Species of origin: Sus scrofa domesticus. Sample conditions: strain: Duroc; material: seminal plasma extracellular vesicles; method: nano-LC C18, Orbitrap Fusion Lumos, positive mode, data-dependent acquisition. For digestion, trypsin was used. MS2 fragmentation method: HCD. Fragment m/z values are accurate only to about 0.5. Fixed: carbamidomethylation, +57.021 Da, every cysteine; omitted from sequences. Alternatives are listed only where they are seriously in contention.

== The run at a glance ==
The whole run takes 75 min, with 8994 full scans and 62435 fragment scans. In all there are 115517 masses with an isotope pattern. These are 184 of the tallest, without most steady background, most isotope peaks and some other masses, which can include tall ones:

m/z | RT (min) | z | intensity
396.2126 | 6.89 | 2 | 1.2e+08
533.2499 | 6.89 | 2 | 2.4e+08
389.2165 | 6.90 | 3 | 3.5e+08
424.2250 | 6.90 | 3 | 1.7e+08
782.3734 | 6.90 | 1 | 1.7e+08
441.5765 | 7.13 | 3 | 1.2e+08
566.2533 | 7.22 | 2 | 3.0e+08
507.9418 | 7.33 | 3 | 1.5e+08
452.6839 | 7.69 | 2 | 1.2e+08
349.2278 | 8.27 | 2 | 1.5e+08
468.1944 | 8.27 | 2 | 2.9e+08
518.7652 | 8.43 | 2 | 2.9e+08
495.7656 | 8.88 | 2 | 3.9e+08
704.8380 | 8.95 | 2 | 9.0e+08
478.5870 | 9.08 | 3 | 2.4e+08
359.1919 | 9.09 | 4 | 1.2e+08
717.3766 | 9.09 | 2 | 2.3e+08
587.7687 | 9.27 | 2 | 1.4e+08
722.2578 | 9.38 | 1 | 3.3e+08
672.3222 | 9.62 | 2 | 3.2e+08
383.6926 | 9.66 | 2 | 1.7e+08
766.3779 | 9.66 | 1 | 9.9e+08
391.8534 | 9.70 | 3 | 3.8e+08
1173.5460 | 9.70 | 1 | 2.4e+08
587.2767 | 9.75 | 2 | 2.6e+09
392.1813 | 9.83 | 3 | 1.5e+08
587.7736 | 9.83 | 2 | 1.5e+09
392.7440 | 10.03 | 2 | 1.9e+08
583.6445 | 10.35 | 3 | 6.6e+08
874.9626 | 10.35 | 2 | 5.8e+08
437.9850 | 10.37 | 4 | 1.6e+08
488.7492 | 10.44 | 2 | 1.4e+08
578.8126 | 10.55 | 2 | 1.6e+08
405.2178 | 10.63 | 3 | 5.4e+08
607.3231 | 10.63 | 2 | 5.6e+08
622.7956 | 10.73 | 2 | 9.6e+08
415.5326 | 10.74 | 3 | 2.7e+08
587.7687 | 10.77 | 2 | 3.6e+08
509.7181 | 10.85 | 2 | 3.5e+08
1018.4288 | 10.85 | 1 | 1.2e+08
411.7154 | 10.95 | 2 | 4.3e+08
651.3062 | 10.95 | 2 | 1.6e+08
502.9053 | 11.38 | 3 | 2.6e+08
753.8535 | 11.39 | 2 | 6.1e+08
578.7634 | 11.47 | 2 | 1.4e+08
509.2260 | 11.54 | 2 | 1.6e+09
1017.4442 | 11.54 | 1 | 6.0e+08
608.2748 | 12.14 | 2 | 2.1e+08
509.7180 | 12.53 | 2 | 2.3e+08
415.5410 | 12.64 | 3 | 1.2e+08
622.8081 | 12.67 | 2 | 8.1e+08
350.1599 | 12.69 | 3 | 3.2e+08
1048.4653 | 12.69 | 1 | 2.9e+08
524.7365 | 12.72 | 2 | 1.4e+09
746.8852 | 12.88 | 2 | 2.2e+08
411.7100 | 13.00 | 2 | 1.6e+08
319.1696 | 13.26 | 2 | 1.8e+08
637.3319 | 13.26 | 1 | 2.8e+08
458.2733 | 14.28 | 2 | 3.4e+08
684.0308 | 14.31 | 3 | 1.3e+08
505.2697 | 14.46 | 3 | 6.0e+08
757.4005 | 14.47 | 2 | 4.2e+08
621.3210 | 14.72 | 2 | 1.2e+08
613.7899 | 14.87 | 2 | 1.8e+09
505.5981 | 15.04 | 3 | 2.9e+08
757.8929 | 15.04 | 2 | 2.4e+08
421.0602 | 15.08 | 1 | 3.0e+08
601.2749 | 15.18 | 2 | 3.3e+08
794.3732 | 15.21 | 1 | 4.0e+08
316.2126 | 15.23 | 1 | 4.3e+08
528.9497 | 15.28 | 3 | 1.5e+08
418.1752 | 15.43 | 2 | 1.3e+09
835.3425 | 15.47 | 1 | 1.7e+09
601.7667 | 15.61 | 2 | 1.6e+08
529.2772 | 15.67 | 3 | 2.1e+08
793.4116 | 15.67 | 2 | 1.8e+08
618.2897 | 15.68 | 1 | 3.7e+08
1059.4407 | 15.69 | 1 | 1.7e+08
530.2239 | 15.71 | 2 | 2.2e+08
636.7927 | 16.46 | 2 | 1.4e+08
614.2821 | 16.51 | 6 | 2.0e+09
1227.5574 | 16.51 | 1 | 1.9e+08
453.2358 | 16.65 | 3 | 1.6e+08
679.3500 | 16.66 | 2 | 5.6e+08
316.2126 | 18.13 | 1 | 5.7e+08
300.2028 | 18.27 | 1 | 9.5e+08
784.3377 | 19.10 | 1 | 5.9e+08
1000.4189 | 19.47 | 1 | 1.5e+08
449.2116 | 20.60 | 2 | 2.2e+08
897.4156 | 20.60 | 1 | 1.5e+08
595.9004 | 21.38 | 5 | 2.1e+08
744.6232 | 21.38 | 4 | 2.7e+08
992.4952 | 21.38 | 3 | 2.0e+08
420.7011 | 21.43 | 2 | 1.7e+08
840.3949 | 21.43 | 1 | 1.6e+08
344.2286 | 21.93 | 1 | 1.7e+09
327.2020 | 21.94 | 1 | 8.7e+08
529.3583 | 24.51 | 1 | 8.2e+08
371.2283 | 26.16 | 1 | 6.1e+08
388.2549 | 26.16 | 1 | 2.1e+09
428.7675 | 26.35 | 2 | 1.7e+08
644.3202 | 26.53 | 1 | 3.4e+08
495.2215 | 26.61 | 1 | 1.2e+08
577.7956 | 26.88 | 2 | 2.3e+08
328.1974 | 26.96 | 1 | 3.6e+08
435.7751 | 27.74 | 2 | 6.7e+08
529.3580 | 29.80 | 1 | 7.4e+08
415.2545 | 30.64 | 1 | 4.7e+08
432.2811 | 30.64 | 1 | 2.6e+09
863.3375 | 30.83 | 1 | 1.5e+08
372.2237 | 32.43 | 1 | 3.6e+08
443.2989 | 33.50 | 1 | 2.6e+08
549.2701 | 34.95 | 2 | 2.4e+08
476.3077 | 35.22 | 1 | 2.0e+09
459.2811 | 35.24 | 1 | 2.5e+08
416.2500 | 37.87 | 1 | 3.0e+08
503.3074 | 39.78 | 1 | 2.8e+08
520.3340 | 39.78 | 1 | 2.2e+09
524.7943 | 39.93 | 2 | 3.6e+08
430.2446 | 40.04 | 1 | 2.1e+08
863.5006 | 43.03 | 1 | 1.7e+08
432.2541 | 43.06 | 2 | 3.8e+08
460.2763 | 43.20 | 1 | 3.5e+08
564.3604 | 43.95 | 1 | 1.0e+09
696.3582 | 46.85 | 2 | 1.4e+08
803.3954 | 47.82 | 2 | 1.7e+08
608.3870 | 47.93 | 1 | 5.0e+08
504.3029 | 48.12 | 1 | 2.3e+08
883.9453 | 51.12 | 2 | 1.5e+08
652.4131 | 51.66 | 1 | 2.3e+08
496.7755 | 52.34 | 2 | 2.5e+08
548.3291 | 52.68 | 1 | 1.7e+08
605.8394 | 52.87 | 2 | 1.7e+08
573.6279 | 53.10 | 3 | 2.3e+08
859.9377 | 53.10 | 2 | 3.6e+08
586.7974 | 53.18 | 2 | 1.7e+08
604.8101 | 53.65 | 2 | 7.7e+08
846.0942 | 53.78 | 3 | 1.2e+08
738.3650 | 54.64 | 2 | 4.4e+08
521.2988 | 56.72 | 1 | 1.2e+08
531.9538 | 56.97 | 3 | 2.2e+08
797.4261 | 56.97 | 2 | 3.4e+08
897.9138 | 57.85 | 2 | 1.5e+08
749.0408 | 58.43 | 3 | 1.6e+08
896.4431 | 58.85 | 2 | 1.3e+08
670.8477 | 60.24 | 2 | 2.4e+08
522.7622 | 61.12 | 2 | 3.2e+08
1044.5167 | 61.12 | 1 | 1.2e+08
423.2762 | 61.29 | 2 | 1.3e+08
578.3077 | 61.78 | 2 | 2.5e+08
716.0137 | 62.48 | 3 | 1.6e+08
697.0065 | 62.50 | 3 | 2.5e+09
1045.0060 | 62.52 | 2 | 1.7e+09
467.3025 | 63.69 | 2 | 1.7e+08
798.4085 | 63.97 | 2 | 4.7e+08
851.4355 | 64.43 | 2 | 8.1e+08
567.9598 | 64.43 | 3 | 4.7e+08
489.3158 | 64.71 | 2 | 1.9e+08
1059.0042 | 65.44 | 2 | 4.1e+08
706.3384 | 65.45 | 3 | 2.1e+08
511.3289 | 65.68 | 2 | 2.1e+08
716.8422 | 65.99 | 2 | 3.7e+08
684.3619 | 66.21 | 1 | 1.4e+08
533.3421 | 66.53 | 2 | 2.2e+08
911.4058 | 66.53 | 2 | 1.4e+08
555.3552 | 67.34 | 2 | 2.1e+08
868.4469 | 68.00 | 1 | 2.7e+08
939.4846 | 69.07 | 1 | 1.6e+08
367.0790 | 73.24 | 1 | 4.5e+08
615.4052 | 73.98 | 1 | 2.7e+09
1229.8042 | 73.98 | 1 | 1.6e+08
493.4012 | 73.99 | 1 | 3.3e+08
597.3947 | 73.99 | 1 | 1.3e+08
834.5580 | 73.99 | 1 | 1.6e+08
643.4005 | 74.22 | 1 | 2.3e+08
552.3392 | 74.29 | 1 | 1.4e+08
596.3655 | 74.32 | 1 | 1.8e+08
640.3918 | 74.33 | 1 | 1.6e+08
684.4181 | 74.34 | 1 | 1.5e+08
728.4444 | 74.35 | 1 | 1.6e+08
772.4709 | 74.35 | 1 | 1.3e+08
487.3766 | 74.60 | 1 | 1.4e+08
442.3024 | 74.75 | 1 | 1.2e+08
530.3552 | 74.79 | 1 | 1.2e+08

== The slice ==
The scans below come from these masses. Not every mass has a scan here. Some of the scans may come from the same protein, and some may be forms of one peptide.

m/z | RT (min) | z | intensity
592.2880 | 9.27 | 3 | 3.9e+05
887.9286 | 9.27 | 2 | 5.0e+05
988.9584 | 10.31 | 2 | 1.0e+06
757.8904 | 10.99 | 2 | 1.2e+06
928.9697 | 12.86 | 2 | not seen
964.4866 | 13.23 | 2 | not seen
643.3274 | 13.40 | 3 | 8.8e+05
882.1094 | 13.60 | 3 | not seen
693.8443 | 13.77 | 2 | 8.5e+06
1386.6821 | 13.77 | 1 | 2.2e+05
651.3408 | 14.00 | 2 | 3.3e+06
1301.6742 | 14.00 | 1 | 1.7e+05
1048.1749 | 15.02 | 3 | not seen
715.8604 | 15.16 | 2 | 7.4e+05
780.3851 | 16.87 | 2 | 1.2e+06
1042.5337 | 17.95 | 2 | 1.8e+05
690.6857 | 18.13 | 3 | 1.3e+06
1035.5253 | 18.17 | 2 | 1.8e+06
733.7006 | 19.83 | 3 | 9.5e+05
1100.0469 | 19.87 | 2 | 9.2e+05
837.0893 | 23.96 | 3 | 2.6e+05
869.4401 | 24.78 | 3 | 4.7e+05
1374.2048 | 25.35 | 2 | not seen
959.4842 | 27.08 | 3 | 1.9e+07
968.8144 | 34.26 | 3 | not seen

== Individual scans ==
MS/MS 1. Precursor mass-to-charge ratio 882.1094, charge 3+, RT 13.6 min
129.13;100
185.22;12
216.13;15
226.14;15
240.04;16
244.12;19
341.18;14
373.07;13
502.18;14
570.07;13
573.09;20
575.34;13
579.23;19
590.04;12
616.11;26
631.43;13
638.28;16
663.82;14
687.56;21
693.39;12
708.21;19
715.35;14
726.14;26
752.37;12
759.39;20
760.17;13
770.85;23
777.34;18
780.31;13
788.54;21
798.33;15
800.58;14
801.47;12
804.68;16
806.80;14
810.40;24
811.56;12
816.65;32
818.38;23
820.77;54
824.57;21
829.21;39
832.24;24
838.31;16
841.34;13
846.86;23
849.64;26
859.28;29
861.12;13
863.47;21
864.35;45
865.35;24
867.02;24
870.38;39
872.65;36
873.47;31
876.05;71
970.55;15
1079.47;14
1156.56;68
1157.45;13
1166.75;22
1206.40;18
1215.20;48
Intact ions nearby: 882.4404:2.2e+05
Matched peaks: y1-H2O (129.13); precursor-H2O+++ (876.05); y12 (1156.56); y25++ (1215.20); b18++ (864.35); b17++ (829.21); y8 (816.65); b9 (859.28); y6 (616.11); y24++ (1166.75); y7 (687.56); b8 (788.54); y2 (244.12); y8-H2O (798.33); b2 (216.13); y2-H2O (226.14); b20-H2O++ or y10-H2O (970.55); y22++ (1079.47); y5-NH3 (502.18); y12 isotope (1157.45); b9-H2O (841.34)
Sequence: SKPSSTEAAPSSKETPAATEAPSSTPK
Match confidence: firm
Protein: Brain abundant membrane attached signal protein 1 (BASP1, A0A4X1TM42)

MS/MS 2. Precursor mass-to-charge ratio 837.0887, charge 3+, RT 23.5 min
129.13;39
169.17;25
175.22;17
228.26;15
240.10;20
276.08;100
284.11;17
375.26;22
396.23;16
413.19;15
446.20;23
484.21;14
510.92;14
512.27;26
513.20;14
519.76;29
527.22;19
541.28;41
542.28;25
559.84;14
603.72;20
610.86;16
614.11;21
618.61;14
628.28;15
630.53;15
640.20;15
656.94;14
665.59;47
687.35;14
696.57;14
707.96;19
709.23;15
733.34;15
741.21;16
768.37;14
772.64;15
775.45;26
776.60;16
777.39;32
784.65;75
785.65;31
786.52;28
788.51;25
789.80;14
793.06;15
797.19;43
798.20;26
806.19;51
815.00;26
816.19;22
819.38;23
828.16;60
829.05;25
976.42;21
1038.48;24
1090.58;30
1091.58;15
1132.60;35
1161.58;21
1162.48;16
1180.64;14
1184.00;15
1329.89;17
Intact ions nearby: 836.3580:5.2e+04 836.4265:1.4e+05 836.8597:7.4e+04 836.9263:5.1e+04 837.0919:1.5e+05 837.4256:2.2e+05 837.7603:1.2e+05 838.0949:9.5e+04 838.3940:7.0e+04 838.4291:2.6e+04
Matched peaks: y2 (276.08); y13++ (665.59); y10 (1090.58); y4 (446.20); y3 (375.26); y9 (976.42); y11 (1161.58); b3 (240.10); y5-H2O or a6 (527.22); y11 isotope (1162.48); y10 isotope (1091.58); y6-H2O (628.28); y23++ (1184.00); b12 (1180.64); y23+++ (789.80)
Sequence: AAPADEVKPAETPAANSDQTVAVKE
Match confidence: good
Protein: Brain abundant membrane attached signal protein 1 (BASP1, A0A4X1TM42)

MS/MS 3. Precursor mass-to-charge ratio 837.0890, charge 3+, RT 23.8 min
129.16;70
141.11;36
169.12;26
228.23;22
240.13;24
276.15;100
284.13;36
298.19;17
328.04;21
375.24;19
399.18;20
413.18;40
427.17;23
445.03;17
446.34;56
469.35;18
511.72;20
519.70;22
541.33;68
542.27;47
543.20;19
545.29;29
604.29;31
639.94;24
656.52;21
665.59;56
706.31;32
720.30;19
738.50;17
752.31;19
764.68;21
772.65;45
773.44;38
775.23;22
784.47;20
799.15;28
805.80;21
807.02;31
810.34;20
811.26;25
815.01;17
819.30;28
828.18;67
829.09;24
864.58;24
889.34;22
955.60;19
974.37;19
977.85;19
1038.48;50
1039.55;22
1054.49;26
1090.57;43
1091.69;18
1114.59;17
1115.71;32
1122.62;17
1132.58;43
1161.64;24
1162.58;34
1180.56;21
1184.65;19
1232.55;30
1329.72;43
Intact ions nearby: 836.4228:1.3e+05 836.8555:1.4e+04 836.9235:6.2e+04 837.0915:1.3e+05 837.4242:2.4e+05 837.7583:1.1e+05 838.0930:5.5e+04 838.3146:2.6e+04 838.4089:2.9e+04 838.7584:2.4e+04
Same precursor as scan 2 and at about the same time. The peaks in common include that scan's b3, b12, y2, y3, y4, y10, y11 and y13++.
Matched peaks: y2 (276.15); y13++ (665.59); y4 (446.34); y10 (1090.57); y13 (1329.72); b12-H2O (1162.58); y12 (1232.55); y5 (545.29); b17++ (811.26); y17++ (864.58); b3 (240.13); y11 (1161.64); y8 (889.34); b12 (1180.56); y13-H2O++ (656.52); y3 (375.24); y10 isotope (1091.69)
Sequence: AAPADEVKPAETPAANSDQTVAVKE
Match confidence: firm
Protein: Brain abundant membrane attached signal protein 1 (BASP1, A0A4X1TM42)

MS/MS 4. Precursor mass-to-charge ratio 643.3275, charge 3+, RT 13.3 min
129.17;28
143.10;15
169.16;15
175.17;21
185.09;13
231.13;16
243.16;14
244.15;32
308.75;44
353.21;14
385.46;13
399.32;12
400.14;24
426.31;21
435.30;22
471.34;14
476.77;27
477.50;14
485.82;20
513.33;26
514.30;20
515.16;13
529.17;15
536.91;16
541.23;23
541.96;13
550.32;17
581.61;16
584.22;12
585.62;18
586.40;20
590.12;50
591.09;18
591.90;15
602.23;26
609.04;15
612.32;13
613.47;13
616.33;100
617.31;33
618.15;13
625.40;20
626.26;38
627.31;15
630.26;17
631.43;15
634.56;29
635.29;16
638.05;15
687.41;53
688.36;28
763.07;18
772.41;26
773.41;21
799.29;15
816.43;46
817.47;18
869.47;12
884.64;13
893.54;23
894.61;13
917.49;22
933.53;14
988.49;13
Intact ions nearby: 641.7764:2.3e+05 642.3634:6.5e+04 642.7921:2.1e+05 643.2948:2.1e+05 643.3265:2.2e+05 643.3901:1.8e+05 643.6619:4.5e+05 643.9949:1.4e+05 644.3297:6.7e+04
Relative to scan 1, the neutral mass is about 716.35 Da lighter. The peaks in common include scan 1's y2, y6, y7 and y8. Shifted by that mass: that scan's b9 to 143.10 (b2 here).
Matched peaks: y6 (616.33); y7 (687.41); y8 (816.43); y6++ (308.75); y6 isotope (617.31); y2 (244.15); y1-H2O (129.17); y7 isotope (688.36); b8 (772.41); y18++ (893.54); b9++ (435.30); y9 (917.49); y8 isotope (817.47); b2 (143.10); y10 (988.49); b9 (869.47)
Sequence: AAPSSKETPAATEAPSSTPK
Match confidence: firm
Protein: Brain abundant membrane attached signal protein 1 (BASP1, A0A4X1TM42)

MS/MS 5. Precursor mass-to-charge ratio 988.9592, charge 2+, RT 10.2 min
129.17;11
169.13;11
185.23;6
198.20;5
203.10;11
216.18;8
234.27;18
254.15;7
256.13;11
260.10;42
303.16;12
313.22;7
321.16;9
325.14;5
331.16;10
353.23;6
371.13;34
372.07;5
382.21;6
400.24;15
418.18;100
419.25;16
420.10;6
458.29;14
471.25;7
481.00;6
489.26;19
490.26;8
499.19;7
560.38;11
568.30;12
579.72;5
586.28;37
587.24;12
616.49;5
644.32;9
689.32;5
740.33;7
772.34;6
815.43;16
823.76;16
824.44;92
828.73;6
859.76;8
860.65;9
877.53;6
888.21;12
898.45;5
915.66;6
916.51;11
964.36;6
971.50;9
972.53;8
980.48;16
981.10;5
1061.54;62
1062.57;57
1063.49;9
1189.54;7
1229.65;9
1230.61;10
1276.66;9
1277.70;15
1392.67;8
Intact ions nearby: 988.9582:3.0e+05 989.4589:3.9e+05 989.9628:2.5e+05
Matched peaks: y4 (418.18); y11 (1061.54); b3 (260.10); b7 (586.28); y5 (489.26); y2 (234.27); y4 isotope (419.25); a5 or y4-H2O (400.24); a4 or y3-H2O (303.16); y19++ (888.21); b7-H2O (568.30); b7 isotope (587.24); b2 (203.10); y6 (560.38); y1-H2O (129.17); b10 (916.51); b4 (331.16); y13 (1276.66); y3 (321.16); y5 isotope (490.26); y2-H2O (216.18); b6 (499.19); y12 (1189.54); b4-H2O (313.22); y10 (964.36); y9 (877.53); y8-H2O (772.34); b2-H2O (185.23); y7 (689.32); b10-H2O (898.45)
Sequence: SDGAPASDSKPSSTEAAPSSK
Match confidence: firm
Protein: Brain abundant membrane attached signal protein 1 (BASP1, A0A4X1TM42)

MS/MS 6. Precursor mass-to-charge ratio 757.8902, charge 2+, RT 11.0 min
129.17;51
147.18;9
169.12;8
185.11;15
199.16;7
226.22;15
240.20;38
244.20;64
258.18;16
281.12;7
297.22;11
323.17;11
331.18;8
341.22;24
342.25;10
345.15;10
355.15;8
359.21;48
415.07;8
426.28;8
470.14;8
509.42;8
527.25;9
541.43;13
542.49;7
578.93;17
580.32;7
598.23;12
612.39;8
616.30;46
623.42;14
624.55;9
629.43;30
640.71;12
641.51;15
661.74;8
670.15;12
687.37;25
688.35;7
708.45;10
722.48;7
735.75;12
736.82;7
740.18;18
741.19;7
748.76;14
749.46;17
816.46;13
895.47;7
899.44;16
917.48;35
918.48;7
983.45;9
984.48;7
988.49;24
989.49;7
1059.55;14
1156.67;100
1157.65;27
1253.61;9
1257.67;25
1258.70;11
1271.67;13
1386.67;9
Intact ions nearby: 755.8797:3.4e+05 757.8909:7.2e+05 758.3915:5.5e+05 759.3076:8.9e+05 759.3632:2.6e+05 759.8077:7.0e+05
Compared with scan 4, this peptide measures about 413.19 Da lighter. Recurring here: that scan's y2, y6, y7, y8, y9 and y10. Moved by the same mass: that scan's b8 to 359.21 (b3 here).
Matched peaks: y12 (1156.67); y2 (244.20); y1-H2O (129.17); b3 (359.21); y6 (616.30); b2-H2O (240.20); y9 (917.48); y13++ (629.43); y12 isotope (1157.65); y13 (1257.67); y7 (687.37); y10 (988.49); b3-H2O (341.22); y12++ (578.93); b2 (258.18); b9 (899.44); y2-H2O (226.22); precursor-H2O++ (748.76); y11 (1059.55); y8 (816.46); b13 (1271.67); b6 (598.23); y13 isotope (1258.70); y3 (345.15); y14 (1386.67); b13-H2O (1253.61); y1 (147.18); b5 (527.25); b5-H2O (509.42); a3 (331.18); y10 isotope (989.49); b6-H2O (580.32); y7 isotope (688.35); y9 isotope (918.48)
Sequence: KETPAATEAPSSTPK
Match confidence: firm
Protein: Brain abundant membrane attached signal protein 1 (BASP1, A0A4X1TM42)

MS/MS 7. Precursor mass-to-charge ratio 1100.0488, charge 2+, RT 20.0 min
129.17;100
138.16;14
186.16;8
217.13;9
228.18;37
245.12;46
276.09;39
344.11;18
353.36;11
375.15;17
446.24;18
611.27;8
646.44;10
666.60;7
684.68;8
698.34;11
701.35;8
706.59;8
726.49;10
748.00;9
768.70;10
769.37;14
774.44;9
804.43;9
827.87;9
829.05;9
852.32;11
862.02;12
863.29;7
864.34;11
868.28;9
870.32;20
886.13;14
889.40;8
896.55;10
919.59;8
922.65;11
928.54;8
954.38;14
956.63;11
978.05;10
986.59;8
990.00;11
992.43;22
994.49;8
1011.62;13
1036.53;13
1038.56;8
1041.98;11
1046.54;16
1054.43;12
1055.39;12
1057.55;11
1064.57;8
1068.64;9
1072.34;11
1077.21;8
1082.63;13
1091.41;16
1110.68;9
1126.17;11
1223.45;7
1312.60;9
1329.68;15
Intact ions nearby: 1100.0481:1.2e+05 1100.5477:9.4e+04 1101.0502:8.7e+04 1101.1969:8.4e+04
Relative to scan 2, this peptide measures about 310.16 Da lighter. Shared peaks include that scan's y2, y3 and y4. Shifted by that mass: scan 2's b12 to 870.32 (b8 here).
Matched peaks: b2 (245.12); y2 (276.09); b8 (870.32); b3 (344.11); y4 (446.24); y3 (375.15); y13 (1329.68); b7 (769.37); b8-H2O (852.32); y17++ (864.34); y6 (646.44); y19++ (978.05); b16++ (827.87); y7 (774.44); a2 (217.13); y13-NH3 (1312.60); y18++ (928.54); b10 (1038.56); y8 (889.40); b12 (1223.45)
Sequence: DEVKPAETPAANSDQTVAVKE
Match confidence: firm
Protein: Brain abundant membrane attached signal protein 1 (BASP1, A0A4X1TM42)

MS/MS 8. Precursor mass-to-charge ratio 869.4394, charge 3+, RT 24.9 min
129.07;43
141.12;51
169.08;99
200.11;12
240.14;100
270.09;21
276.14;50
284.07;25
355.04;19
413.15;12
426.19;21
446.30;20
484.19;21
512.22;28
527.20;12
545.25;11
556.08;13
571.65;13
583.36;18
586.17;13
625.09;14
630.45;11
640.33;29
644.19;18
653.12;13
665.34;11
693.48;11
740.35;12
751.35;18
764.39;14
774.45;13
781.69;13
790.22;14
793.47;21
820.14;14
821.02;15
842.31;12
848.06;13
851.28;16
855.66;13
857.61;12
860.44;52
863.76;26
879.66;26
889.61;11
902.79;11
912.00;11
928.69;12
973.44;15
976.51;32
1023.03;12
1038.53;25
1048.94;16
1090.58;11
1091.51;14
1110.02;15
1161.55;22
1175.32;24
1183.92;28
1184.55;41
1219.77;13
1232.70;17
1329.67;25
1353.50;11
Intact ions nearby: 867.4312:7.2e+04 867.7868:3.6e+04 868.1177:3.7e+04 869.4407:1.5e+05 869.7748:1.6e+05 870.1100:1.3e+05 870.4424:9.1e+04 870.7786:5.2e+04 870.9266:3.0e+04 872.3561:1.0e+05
Compared with scan 3, the neutral mass is about 97.05 Da heavier. The peaks in common include scan 3's y4, y5, y8, y10, y11, y12, y13 and y13++.
Matched peaks: b3 (240.14); b2 (169.08); a2 (141.12); y2 (276.14); y23++ (1184.55); y9 or b10 (976.51); precursor-H2O+++ (863.76); y13 (1329.67); y11 (1161.55); y4 (446.30); b8 (751.35); y12 (1232.70); y24++ (1219.77); y7 (774.45); y18++ (928.69); y10 (1090.58); b13-H2O++ (630.45); y8 (889.61); y5 (545.25); y13++ (665.34)
Sequence: PAAPADEVKPAETPAANSDQTVAVKE
Match confidence: firm
Protein: Brain abundant membrane attached signal protein 1 (BASP1, A0A4X1TM42)

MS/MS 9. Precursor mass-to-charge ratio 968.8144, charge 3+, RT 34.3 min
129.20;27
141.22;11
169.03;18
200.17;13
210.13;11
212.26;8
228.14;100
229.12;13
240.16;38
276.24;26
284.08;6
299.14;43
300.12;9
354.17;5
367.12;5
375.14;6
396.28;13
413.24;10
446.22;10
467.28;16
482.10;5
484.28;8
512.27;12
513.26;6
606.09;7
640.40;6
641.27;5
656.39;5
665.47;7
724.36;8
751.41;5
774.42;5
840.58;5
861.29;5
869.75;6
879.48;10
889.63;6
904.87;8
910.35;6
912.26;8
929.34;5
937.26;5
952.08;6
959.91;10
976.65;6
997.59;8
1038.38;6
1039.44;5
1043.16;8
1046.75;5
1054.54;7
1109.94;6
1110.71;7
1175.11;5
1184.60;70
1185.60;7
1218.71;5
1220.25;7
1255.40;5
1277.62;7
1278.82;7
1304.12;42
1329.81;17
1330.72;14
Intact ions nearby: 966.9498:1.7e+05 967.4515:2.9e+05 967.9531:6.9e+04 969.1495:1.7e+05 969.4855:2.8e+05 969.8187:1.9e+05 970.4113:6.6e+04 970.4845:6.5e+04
Matched peaks: b2 (228.14); b3 (299.14); y26++ (1304.12); y2 (276.24); y13 (1329.81); b5 (467.28); y13 isotope (1330.72); a2 (200.17); b4 (396.28); b2-H2O (210.13); y4 (446.22); y3 (375.14); y9 (976.65); y8 (889.63); y23-H2O++ (1175.11); y7 (774.42); y25++ (1255.40)
Sequence: [Formyl]-AQAPAAPADEVKPAETPAANSDQTVAVKE
Match confidence: tentative
Protein: Brain abundant membrane attached signal protein 1 (BASP1, A0A4X1TM42), if the peptide is right

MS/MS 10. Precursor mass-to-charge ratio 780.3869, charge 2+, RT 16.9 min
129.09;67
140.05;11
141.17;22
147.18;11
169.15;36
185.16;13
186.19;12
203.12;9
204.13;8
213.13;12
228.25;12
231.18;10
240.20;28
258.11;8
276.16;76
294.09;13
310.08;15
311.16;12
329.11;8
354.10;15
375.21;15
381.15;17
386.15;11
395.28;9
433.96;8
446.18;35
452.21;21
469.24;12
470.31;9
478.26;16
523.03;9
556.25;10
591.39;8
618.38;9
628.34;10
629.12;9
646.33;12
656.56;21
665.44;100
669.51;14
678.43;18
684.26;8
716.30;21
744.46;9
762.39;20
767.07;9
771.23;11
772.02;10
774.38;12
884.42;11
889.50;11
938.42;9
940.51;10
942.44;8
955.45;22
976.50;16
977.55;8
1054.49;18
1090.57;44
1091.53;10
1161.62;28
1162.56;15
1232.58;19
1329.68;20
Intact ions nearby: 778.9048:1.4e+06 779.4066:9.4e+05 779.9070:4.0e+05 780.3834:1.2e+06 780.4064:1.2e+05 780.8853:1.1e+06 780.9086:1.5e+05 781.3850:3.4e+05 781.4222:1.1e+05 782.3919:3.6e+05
Compared with scan 7, the neutral mass is about 639.32 Da lighter. Shared peaks include that scan's y2, y3, y4, y6, y7, y8 and y13. Shifted by that mass: scan 7's b8 to 231.18 (b2 here).
Matched peaks: y13++ (665.44); y2 (276.16); y10 (1090.57); y4 (446.18); y11 (1161.62); b5-H2O (452.21); y13 (1329.68); y12 (1232.58); b4-H2O (381.15); y9 (976.50); b3-H2O (310.08); y11 isotope (1162.56); y3 (375.21); y7 (774.38); b2-H2O (213.13); y6 (646.33); y8 (889.50); a6 (556.25); b2 (231.18); y10 isotope (1091.53); y6-H2O (628.34); a2 (203.12); y9 isotope (977.55); y2-H2O (258.11)
Sequence: ETPAANSDQTVAVKE
Match confidence: firm
Protein: Brain abundant membrane attached signal protein 1 (BASP1, A0A4X1TM42)

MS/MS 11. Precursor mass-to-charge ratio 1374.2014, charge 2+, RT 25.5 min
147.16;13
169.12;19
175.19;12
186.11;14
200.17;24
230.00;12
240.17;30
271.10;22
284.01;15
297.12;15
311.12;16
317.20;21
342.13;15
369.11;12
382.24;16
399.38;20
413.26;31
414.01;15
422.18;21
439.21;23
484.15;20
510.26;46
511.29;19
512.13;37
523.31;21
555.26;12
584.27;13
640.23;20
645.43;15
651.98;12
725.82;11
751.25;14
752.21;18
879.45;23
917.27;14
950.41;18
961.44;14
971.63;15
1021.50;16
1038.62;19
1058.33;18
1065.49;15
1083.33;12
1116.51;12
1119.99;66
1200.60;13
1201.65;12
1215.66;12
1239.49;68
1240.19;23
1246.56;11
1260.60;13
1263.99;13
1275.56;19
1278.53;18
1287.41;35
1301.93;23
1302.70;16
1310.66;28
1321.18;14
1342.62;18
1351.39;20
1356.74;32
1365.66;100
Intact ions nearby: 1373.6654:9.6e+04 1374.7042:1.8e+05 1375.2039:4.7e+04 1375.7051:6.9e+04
Matched peaks: precursor-H2O++ (1365.66); y25++ (1239.49); y22++ (1119.99); b6 (510.26); b2 (200.17); b5 (439.21); b3 (271.10); b5-NH3 (422.18); y3 (317.20); b6 isotope (511.29); b11 (1021.50); y6 (645.43); y9 (961.44); y12 (1200.60); y1 (147.16); y12 isotope (1201.65); b13 (1246.56)
Sequence: AQAPAAPADEVKPAETPAANSDQTVAVK
Match confidence: good
Protein: Brain abundant membrane attached signal protein 1 (BASP1, A0A4X1TM42)

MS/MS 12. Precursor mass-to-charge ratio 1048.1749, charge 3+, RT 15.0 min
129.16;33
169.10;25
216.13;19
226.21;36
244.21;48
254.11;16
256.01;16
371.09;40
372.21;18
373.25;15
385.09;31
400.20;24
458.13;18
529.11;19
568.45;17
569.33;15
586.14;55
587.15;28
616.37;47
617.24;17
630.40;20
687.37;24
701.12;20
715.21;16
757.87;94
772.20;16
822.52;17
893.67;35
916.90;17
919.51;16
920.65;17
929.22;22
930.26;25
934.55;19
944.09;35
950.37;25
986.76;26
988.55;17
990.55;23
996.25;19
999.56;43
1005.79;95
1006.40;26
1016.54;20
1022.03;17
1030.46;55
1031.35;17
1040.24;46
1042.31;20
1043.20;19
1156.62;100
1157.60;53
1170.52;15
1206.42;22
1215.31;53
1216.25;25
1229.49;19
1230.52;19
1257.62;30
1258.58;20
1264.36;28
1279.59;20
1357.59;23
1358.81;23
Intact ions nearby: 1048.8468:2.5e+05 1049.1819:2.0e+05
Relative to scan 1, the neutral mass is about 498.20 Da heavier. Shared peaks include that scan's y2, y6, y7, y12 and y25++. Shifted by that mass: that scan's b9 to 1357.59 (b15 here).
Matched peaks: y12 (1156.62); y31+++ (1005.79); y15++ (757.87); b7 (586.14); y25++ (1215.31); y12 isotope (1157.60); y2 (244.21); y6 (616.37); b3 or y2-H2O (226.21); y18++ (893.67); b2 or y1-H2O (129.16); y13 (1257.62); b7 isotope (587.15); b27++ (1264.36); y7 (687.37); b15 (1357.59); y19++ (929.22); y13 isotope (1258.58); y26++ (1279.59); b20-H2O++ (934.55); y6 isotope (617.24); y10 (988.55)
Sequence: GAPASDSKPSSTEAAPSSKETPAATEAPSSTPK
Match confidence: good
Protein: Brain abundant membrane attached signal protein 1 (BASP1, A0A4X1TM42)

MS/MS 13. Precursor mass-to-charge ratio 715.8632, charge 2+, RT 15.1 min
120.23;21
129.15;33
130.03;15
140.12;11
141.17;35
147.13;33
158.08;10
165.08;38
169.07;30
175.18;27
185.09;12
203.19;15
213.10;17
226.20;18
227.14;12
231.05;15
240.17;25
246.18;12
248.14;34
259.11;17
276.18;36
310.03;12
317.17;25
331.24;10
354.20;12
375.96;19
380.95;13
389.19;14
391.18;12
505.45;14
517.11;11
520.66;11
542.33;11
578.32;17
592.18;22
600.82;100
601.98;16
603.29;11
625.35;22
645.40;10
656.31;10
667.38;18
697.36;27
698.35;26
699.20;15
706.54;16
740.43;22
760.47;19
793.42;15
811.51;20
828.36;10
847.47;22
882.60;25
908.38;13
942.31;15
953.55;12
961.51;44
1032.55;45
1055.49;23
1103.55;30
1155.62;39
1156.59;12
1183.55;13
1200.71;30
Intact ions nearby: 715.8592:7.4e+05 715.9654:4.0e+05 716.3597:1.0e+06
Relative to scan 10, the neutral mass is about 129.05 Da lighter. The peaks in common include scan 10's b2. Shifted by that mass: that scan's y2 to 147.13 (y1 here), y3 to 246.18 (y2 here), y4 to 317.17 (y3 here), y7 to 645.40 (y6 here), y8 to 760.47 (y7 here).
Matched peaks: y12++ (600.82); y10 (1032.55); y9 (961.51); y1-H2O (129.15); y1 (147.13); y12 (1200.71); y11 (1103.55); y3 (317.17); y8 (847.47); y7 (760.47); b2-H2O (213.10); a2 (203.19); b2 (231.05); y7++ (380.95); y2 (246.18); y6 (645.40)
Sequence: ETPAANSDQTVAVK
Match confidence: firm
Protein: Brain abundant membrane attached signal protein 1 (BASP1, A0A4X1TM42)

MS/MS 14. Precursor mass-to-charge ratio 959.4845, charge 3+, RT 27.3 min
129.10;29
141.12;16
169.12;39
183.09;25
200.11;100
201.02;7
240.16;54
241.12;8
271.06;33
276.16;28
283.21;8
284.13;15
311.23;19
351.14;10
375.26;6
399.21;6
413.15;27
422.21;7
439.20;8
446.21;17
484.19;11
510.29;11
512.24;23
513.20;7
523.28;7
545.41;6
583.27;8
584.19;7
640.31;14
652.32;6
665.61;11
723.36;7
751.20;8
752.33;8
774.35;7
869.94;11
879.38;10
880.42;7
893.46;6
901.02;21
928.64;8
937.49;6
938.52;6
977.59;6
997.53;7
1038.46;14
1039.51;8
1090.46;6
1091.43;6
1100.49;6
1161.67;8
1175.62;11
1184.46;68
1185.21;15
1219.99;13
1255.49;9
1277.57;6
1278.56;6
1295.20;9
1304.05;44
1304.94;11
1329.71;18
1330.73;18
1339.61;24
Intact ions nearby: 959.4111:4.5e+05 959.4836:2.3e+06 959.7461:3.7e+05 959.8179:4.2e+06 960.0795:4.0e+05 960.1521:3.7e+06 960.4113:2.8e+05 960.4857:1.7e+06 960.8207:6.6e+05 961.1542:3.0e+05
Against scan 11, this peptide measures about 129.04 Da heavier. Recurring here: that scan's b2, b3, b5 and b6. Shifted by that mass, divided by the ion's charge: scan 11's y1 to 276.16 (y2 here), y3 to 446.21 (y4 here), y9 to 1090.46 (y10 here), y12 to 1329.71 (y13 here), y22++ to 1184.46 (y23++ here).
Matched peaks: b2 (200.11); y23++ (1184.46); y26++ (1304.05); b3 (271.06); y2 (276.16); b2-NH3 (183.09); y27++ (1339.61); y13 (1329.71); y13 isotope (1330.73); y4 (446.21); y24++ (1219.99); b6 (510.29); y13++ (665.61); b4-NH3 (351.14); y25++ (1255.49); b5 (439.20); y18++ (928.64); y11 (1161.67); b5-NH3 (422.21); y3 (375.26); y10 (1090.46); y5 (545.41)
Sequence: AQAPAAPADEVKPAETPAANSDQTVAVKE
Match confidence: firm
Protein: Brain abundant membrane attached signal protein 1 (BASP1, A0A4X1TM42)

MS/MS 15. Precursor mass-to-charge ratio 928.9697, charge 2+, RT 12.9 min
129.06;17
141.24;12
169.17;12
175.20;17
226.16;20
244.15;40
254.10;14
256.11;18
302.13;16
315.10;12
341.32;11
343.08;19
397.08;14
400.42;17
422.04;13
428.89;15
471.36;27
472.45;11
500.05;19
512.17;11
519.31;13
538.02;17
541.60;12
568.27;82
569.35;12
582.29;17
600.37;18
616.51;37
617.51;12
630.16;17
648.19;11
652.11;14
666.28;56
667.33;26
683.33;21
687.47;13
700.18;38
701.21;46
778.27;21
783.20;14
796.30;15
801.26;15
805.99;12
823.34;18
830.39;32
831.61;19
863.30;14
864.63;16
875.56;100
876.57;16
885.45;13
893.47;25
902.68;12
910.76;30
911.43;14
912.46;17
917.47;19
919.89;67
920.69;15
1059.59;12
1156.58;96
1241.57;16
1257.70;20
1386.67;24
Relative to scan 4, this peptide measures about 71.04 Da lighter. Recurring here: scan 4's y2, y6, y7, y9 and y18++. Moved by the same mass: that scan's b8 to 701.21 (b7 here).
Matched peaks: y12 (1156.58); precursor-H2O++ (919.89); b7 (701.21); y2 (244.15); y6 (616.51); b5 (471.36); y18++ (893.47); y14 (1386.67); b7-H2O (683.33); y13 (1257.70); y2-H2O (226.16); y9 (917.47); b4 (343.08); b3 (256.11); b6 (600.37); y1-H2O (129.06); b6-H2O (582.29); a10 (912.46); b13 (1241.57); y5 (519.31); y7 (687.47); b2 (169.17); a4 (315.10); y11 (1059.59); a2 (141.24); y6 isotope (617.51); b5 isotope (472.45)
Sequence: APSSKETPAATEAPSSTPK
Match confidence: firm
Protein: Brain abundant membrane attached signal protein 1 (BASP1, A0A4X1TM42)

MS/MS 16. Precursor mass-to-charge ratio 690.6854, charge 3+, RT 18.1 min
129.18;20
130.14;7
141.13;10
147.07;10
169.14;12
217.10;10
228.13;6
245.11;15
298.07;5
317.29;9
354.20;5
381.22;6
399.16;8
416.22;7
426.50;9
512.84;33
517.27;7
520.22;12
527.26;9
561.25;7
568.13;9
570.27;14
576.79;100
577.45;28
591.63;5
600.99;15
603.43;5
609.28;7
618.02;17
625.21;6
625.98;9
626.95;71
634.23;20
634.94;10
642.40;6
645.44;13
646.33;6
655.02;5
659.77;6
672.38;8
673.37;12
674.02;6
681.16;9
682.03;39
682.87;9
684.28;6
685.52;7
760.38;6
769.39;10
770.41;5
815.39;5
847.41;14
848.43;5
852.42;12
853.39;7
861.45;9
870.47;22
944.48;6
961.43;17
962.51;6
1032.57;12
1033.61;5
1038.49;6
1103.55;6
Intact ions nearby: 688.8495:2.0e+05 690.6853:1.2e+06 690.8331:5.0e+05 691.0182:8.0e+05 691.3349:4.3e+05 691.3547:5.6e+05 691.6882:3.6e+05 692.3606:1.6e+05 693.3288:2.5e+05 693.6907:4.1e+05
Relative to scan 7, the neutral mass is about 129.05 Da lighter. The peaks in common include that scan's b2, b7, b8 and b10. Moved by the same mass: that scan's y2 to 147.07 (y1 here), y4 to 317.29 (y3 here), y7 to 645.44 (y6 here), y8 to 760.38 (y7 here).
Matched peaks: y17+++ (576.79); b8 (870.47); y1-H2O (129.18); y9 (961.43); y12++ (600.99); b2 (245.11); y8 (847.41); y6 (645.44); b8-H2O (852.42); y10 (1032.57); b10++ (520.22); y1 (147.07); a2 (217.10); b7 (769.39); y3 (317.29); y4 (416.22); y9-NH3 (944.48); b10 (1038.49); y7 (760.38); y13-H2O++ (642.40); y11 (1103.55); y6 isotope (646.33); b7 isotope (770.41); y8 isotope (848.43); y10 isotope (1033.61)
Sequence: DEVKPAETPAANSDQTVAVK
Match confidence: firm
Protein: Brain abundant membrane attached signal protein 1 (BASP1, A0A4X1TM42)

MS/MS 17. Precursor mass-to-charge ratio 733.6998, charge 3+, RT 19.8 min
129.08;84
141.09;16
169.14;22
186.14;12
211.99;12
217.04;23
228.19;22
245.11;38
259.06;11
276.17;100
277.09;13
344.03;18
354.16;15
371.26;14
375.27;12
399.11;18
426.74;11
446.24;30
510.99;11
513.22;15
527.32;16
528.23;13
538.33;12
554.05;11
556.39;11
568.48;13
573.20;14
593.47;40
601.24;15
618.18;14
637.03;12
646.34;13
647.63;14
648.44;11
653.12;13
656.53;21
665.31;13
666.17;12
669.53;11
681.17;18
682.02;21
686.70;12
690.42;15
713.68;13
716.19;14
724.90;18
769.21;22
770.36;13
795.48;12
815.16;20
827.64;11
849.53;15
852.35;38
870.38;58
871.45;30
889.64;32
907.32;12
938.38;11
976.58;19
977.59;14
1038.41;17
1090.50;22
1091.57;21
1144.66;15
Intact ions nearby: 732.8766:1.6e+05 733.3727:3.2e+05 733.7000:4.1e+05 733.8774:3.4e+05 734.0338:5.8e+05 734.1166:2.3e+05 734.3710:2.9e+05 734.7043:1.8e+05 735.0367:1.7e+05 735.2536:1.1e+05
Same neutral mass as scan 7, in a different charge state and at about the same time. Shared peaks include that scan's b7, b8, b10, y2, y3, y4, y6 and y8.
Matched peaks: y2 (276.17); b8 (870.38); b2 (245.11); b8-H2O (852.35); y8 (889.64); y4 (446.24); b8 isotope (871.45); a2 (217.04); b7 (769.21); y10 (1090.50); y9 (976.58); b3 (344.03); b10 (1038.41); y5-H2O (527.32); y14++ (716.19); y9 isotope (977.59); y6 (646.34); b7 isotope (770.36); b14++ (713.68); y13++ (665.31); y3 (375.27); y2-NH3 (259.06)
Sequence: DEVKPAETPAANSDQTVAVKE
Match confidence: firm
Protein: Brain abundant membrane attached signal protein 1 (BASP1, A0A4X1TM42)

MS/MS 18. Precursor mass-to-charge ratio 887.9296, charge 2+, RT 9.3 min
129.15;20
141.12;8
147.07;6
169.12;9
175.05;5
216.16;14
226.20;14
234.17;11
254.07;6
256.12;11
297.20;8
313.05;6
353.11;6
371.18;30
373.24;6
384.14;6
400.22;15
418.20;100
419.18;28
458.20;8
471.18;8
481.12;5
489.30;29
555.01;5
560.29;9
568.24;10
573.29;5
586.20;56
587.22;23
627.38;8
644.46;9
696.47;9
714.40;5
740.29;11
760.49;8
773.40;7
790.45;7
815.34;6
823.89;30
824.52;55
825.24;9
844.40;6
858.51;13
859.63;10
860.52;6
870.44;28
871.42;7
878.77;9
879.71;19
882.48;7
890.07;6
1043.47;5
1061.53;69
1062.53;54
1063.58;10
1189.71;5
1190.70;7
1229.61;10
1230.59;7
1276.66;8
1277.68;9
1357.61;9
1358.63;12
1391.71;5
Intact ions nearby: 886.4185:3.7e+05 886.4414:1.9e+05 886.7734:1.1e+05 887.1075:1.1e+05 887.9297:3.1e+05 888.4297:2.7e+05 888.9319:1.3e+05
Relative to scan 5, this peptide measures about 202.06 Da lighter. Shared peaks include scan 5's y2, y4, y5, y6, y11, y12 and y13. Shifted by that mass: that scan's b6 to 297.20 (b4 here), b7 to 384.14 (b5 here), b10 to 714.40 (b8 here).
Matched peaks: y4 (418.20); y11 (1061.53); b7 (586.20); y11 isotope (1062.53); y17++ (823.89); y5 (489.30); y4 isotope (419.18); a10 (870.44); b7 isotope (587.22); b2 or y1-H2O (129.15); y4-H2O (400.22); y2-H2O (216.16); b3 (226.20); y2 (234.17); b7-H2O (568.24); y14++ or b8-H2O (696.47); b15 (1357.61); y6 (560.29); precursor-H2O++ (878.77); a6 or y5-H2O (471.18); y13 (1276.66); b4 (297.20); y8 (790.45); y8-NH3 (773.40); y1 (147.07); b5 (384.14); y11-H2O (1043.47); b6-H2O (481.12); b8 (714.40); y12 (1189.71); y14 (1391.71)
Sequence: GAPASDSKPSSTEAAPSSK
Match confidence: firm
Protein: Brain abundant membrane attached signal protein 1 (BASP1, A0A4X1TM42)

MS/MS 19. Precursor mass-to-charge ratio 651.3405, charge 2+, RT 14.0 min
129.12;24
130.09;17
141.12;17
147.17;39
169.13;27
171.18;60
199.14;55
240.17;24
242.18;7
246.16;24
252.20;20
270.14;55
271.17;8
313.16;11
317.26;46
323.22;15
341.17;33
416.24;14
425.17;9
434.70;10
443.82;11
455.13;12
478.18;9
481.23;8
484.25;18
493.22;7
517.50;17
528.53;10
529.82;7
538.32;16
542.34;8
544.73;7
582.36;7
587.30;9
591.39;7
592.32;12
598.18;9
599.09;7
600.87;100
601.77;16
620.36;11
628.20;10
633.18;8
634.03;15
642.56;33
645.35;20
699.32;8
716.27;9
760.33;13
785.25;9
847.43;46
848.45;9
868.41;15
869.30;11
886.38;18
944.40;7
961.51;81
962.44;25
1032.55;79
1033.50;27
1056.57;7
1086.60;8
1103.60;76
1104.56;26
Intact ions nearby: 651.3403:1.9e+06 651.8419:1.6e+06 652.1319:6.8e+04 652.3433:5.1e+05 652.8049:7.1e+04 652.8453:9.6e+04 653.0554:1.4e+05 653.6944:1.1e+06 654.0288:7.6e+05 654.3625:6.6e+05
Compared with scan 13, this peptide measures about 129.05 Da lighter. The peaks in common include scan 13's y3, y6, y7, y8, y9, y10, y11 and y12++.
Matched peaks: y12++ (600.87); y9 (961.51); y10 (1032.55); y11 (1103.60); a2 (171.18); b3 (270.14); b2 (199.14); y8 (847.43); y3 (317.26); y1 (147.17); precursor-H2O++ (642.56); b4 (341.17); y10 isotope (1033.50); y11 isotope (1104.56); y9 isotope (962.44); y1-H2O (129.12); y2 (246.16); y6 (645.35); b3-H2O (252.20); b9 (886.38); y5 (517.50); b4-H2O (323.22); b9-H2O (868.41); y4 (416.24); y7 (760.33); b5 (455.13); a4 (313.16); y8 isotope (848.45); b8 (785.25); y9++ (481.23); y11-NH3 (1086.60); b6 (542.34); y9-NH3 (944.40); a3 (242.18); b11 (1056.57)
Sequence: TPAANSDQTVAVK
Match confidence: firm
Protein: Brain abundant membrane attached signal protein 1 (BASP1, A0A4X1TM42)

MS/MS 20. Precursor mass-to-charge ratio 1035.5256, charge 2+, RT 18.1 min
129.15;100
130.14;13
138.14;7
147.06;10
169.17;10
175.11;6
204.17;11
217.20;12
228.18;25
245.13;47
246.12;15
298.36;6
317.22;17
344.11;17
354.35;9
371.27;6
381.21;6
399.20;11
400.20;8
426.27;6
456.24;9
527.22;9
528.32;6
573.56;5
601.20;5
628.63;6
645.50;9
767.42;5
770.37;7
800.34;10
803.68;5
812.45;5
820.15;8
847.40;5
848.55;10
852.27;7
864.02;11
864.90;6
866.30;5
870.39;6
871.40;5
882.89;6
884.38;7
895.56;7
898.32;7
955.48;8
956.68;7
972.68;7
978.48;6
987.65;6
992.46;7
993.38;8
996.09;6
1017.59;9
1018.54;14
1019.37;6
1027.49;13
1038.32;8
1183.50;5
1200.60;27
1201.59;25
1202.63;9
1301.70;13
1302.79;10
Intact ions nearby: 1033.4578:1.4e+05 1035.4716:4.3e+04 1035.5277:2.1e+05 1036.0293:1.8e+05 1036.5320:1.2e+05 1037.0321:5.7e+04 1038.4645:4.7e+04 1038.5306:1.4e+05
The same neutral mass as scan 16, at another charge and at about the same time. Recurring here: scan 16's b2, b8, y1, y3, y6 and y8.
Matched peaks: y1-H2O (129.15); b2 (245.13); y12 (1200.60); y2-H2O (228.18); y12 isotope (1201.59); b3 (344.11); y3 (317.22); y2 (246.12); y13 (1301.70); precursor-NH3++ (1027.49); a2 (217.20); y17++ (864.02); y4-NH3 (399.20); y1 (147.06); y13 isotope (1302.79); y6 (645.50); b8-H2O (852.27); b8 (870.39); y12-NH3 (1183.50); y8 (847.40)
Sequence: DEVKPAETPAANSDQTVAVK
Match confidence: firm
Protein: Brain abundant membrane attached signal protein 1 (BASP1, A0A4X1TM42)

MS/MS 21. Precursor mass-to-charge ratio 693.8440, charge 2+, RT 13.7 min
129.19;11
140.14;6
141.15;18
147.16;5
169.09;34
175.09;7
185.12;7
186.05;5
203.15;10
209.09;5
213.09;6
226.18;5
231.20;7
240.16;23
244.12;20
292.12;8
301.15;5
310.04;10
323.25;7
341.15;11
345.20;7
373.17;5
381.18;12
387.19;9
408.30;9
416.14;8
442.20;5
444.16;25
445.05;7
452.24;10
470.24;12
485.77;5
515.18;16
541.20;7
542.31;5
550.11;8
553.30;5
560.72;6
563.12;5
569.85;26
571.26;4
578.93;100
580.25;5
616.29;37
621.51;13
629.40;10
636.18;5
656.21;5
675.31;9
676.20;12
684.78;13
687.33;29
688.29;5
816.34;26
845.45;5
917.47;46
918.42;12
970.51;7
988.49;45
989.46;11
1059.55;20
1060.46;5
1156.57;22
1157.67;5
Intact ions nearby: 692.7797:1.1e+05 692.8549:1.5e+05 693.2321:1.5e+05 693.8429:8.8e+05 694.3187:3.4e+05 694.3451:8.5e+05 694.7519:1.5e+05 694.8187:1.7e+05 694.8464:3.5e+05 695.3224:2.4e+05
Against scan 6, this peptide measures about 128.09 Da lighter. The peaks in common include that scan's y7, y8, y9, y10, y11, y12, y12++ and y13++. Moved by the same mass: scan 6's b3 to 231.20 (b2 here), b6 to 470.24 (b5 here).
Matched peaks: y12++ (578.93); y9 (917.47); y10 (988.49); y6 (616.29); y7 (687.33); y8 (816.34); y12-H2O++ (569.85); y12 (1156.57); y11 (1059.55); y2 (244.12); precursor-H2O++ (684.78); b4-H2O (381.18); b5 (470.24); y9 isotope (918.42); y1-H2O (129.19); y10 isotope (989.46); b5-H2O (452.24); a2 (203.15); b3-H2O (310.04); y13++ (629.40); y3 (345.20); y10-H2O (970.51); b2 (231.20); b2-H2O (213.09); y2-H2O (226.18); a5 (442.20); y11 isotope (1060.46); y1 (147.16); y7 isotope (688.29); y10-H2O++ (485.77); b6-H2O (553.30); y12 isotope (1157.67); b6 (571.26)
Sequence: ETPAATEAPSSTPK
Match confidence: firm
Protein: Brain abundant membrane attached signal protein 1 (BASP1, A0A4X1TM42)

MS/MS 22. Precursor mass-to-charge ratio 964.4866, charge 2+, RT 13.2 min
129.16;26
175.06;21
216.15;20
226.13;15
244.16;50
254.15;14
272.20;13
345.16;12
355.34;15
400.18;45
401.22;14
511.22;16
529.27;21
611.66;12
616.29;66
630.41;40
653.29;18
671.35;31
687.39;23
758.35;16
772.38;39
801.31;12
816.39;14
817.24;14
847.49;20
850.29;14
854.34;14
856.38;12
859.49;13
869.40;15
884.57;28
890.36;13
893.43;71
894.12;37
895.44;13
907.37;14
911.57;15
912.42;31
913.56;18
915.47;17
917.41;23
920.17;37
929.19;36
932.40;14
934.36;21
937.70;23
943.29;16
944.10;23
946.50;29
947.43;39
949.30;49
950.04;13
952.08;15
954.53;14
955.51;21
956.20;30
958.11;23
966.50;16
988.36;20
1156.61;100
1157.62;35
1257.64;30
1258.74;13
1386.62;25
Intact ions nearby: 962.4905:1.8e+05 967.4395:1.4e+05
The same neutral mass as scan 4, in a different charge state and at about the same time. The peaks in common include that scan's b9, y2, y6, y7, y8, y9, y10 and y18++.
Matched peaks: y12 (1156.61); y18++ (893.43); y6 (616.29); y2 (244.16); b8 (772.38); y19++ (929.19); y12 isotope (1157.62); b7 (671.35); y13 (1257.64); y1-H2O (129.16); y14 (1386.62); y9 (917.41); y7 (687.39); precursor-H2O++ (955.51); y10 (988.36); b7-H2O (653.29); y2-H2O (226.13); b9 (869.40); y8 (816.39); y13 isotope (1258.74); y3 (345.16); y16++ (801.31)
Sequence: AAPSSKETPAATEAPSSTPK
Match confidence: firm
Protein: Brain abundant membrane attached signal protein 1 (BASP1, A0A4X1TM42)

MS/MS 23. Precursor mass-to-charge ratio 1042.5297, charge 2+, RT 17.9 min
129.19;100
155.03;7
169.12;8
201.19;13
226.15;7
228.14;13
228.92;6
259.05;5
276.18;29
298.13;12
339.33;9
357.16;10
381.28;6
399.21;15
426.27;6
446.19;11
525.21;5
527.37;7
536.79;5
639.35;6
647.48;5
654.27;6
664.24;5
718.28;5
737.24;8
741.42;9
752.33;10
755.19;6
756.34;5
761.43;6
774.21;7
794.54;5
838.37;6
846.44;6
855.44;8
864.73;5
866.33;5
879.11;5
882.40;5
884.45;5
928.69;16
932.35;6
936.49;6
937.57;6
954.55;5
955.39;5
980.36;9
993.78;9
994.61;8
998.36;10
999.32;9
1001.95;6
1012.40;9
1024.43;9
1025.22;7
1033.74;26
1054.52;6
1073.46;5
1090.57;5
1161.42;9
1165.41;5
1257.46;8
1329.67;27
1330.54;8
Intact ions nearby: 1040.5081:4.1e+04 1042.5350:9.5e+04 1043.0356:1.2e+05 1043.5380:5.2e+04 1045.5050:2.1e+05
Compared with scan 17, the neutral mass is about 115.03 Da lighter. Recurring here: that scan's y2 and y4. Shifted by that mass: scan 17's b7 to 654.27 (b6 here).
Matched peaks: y2 (276.18); y13 (1329.67); precursor-H2O++ (1033.74); y18++ (928.69); a2 (201.19); y4 (446.19); b3 (357.16); y11 (1161.42); y13 isotope (1330.54); y5-H2O (527.37); b6 (654.27); a4 (426.27); b5 (525.21); y2-NH3 (259.05); y10-NH3 (1073.46)
Sequence: EVKPAETPAANSDQTVAVKE
Match confidence: firm
Protein: Brain abundant membrane attached signal protein 1 (BASP1, A0A4X1TM42)

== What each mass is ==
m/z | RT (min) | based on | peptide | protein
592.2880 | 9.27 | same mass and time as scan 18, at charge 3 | GAPASDSKPSSTEAAPSSK | BASP1
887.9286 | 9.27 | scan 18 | GAPASDSKPSSTEAAPSSK | BASP1
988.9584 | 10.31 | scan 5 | SDGAPASDSKPSSTEAAPSSK | BASP1
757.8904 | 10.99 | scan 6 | KETPAATEAPSSTPK | BASP1
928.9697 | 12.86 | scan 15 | APSSKETPAATEAPSSTPK | BASP1
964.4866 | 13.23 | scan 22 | AAPSSKETPAATEAPSSTPK | BASP1
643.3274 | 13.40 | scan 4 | AAPSSKETPAATEAPSSTPK | BASP1
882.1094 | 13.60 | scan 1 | SKPSSTEAAPSSKETPAATEAPSSTPK | BASP1
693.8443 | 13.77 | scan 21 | ETPAATEAPSSTPK | BASP1
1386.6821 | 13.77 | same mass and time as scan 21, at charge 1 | ETPAATEAPSSTPK | BASP1
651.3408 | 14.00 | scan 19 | TPAANSDQTVAVK | BASP1
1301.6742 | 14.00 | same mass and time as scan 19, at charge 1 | TPAANSDQTVAVK | BASP1
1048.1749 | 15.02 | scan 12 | GAPASDSKPSSTEAAPSSKETPAATEAPSSTPK | BASP1
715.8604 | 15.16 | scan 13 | ETPAANSDQTVAVK | BASP1
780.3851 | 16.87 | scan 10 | ETPAANSDQTVAVKE | BASP1
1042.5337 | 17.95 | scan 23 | EVKPAETPAANSDQTVAVKE | BASP1
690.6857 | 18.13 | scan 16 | DEVKPAETPAANSDQTVAVK | BASP1
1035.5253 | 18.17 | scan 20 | DEVKPAETPAANSDQTVAVK | BASP1
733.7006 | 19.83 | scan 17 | DEVKPAETPAANSDQTVAVKE | BASP1
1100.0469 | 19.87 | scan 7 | DEVKPAETPAANSDQTVAVKE | BASP1
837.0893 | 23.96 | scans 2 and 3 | AAPADEVKPAETPAANSDQTVAVKE | BASP1
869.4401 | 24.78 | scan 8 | PAAPADEVKPAETPAANSDQTVAVKE | BASP1
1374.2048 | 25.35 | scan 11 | AQAPAAPADEVKPAETPAANSDQTVAVK | BASP1
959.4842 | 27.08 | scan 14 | AQAPAAPADEVKPAETPAANSDQTVAVKE | BASP1
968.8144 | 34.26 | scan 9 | [Formyl]-AQAPAAPADEVKPAETPAANSDQTVAVKE (only a guess) | BASP1, if the peptide is right

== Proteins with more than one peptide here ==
- Scans 1, 2, 3, 4, 5, 6, 7, 8, 10, 11, 12, 13, 14, 15, 16, 17, 18, 19, 20, 21, 22 and 23: 18 peptides of Brain abundant membrane attached signal protein 1 (BASP1, A0A4X1TM42). These scans cover residues 165-228 of its 228 residues. Scan 9 may belong here too.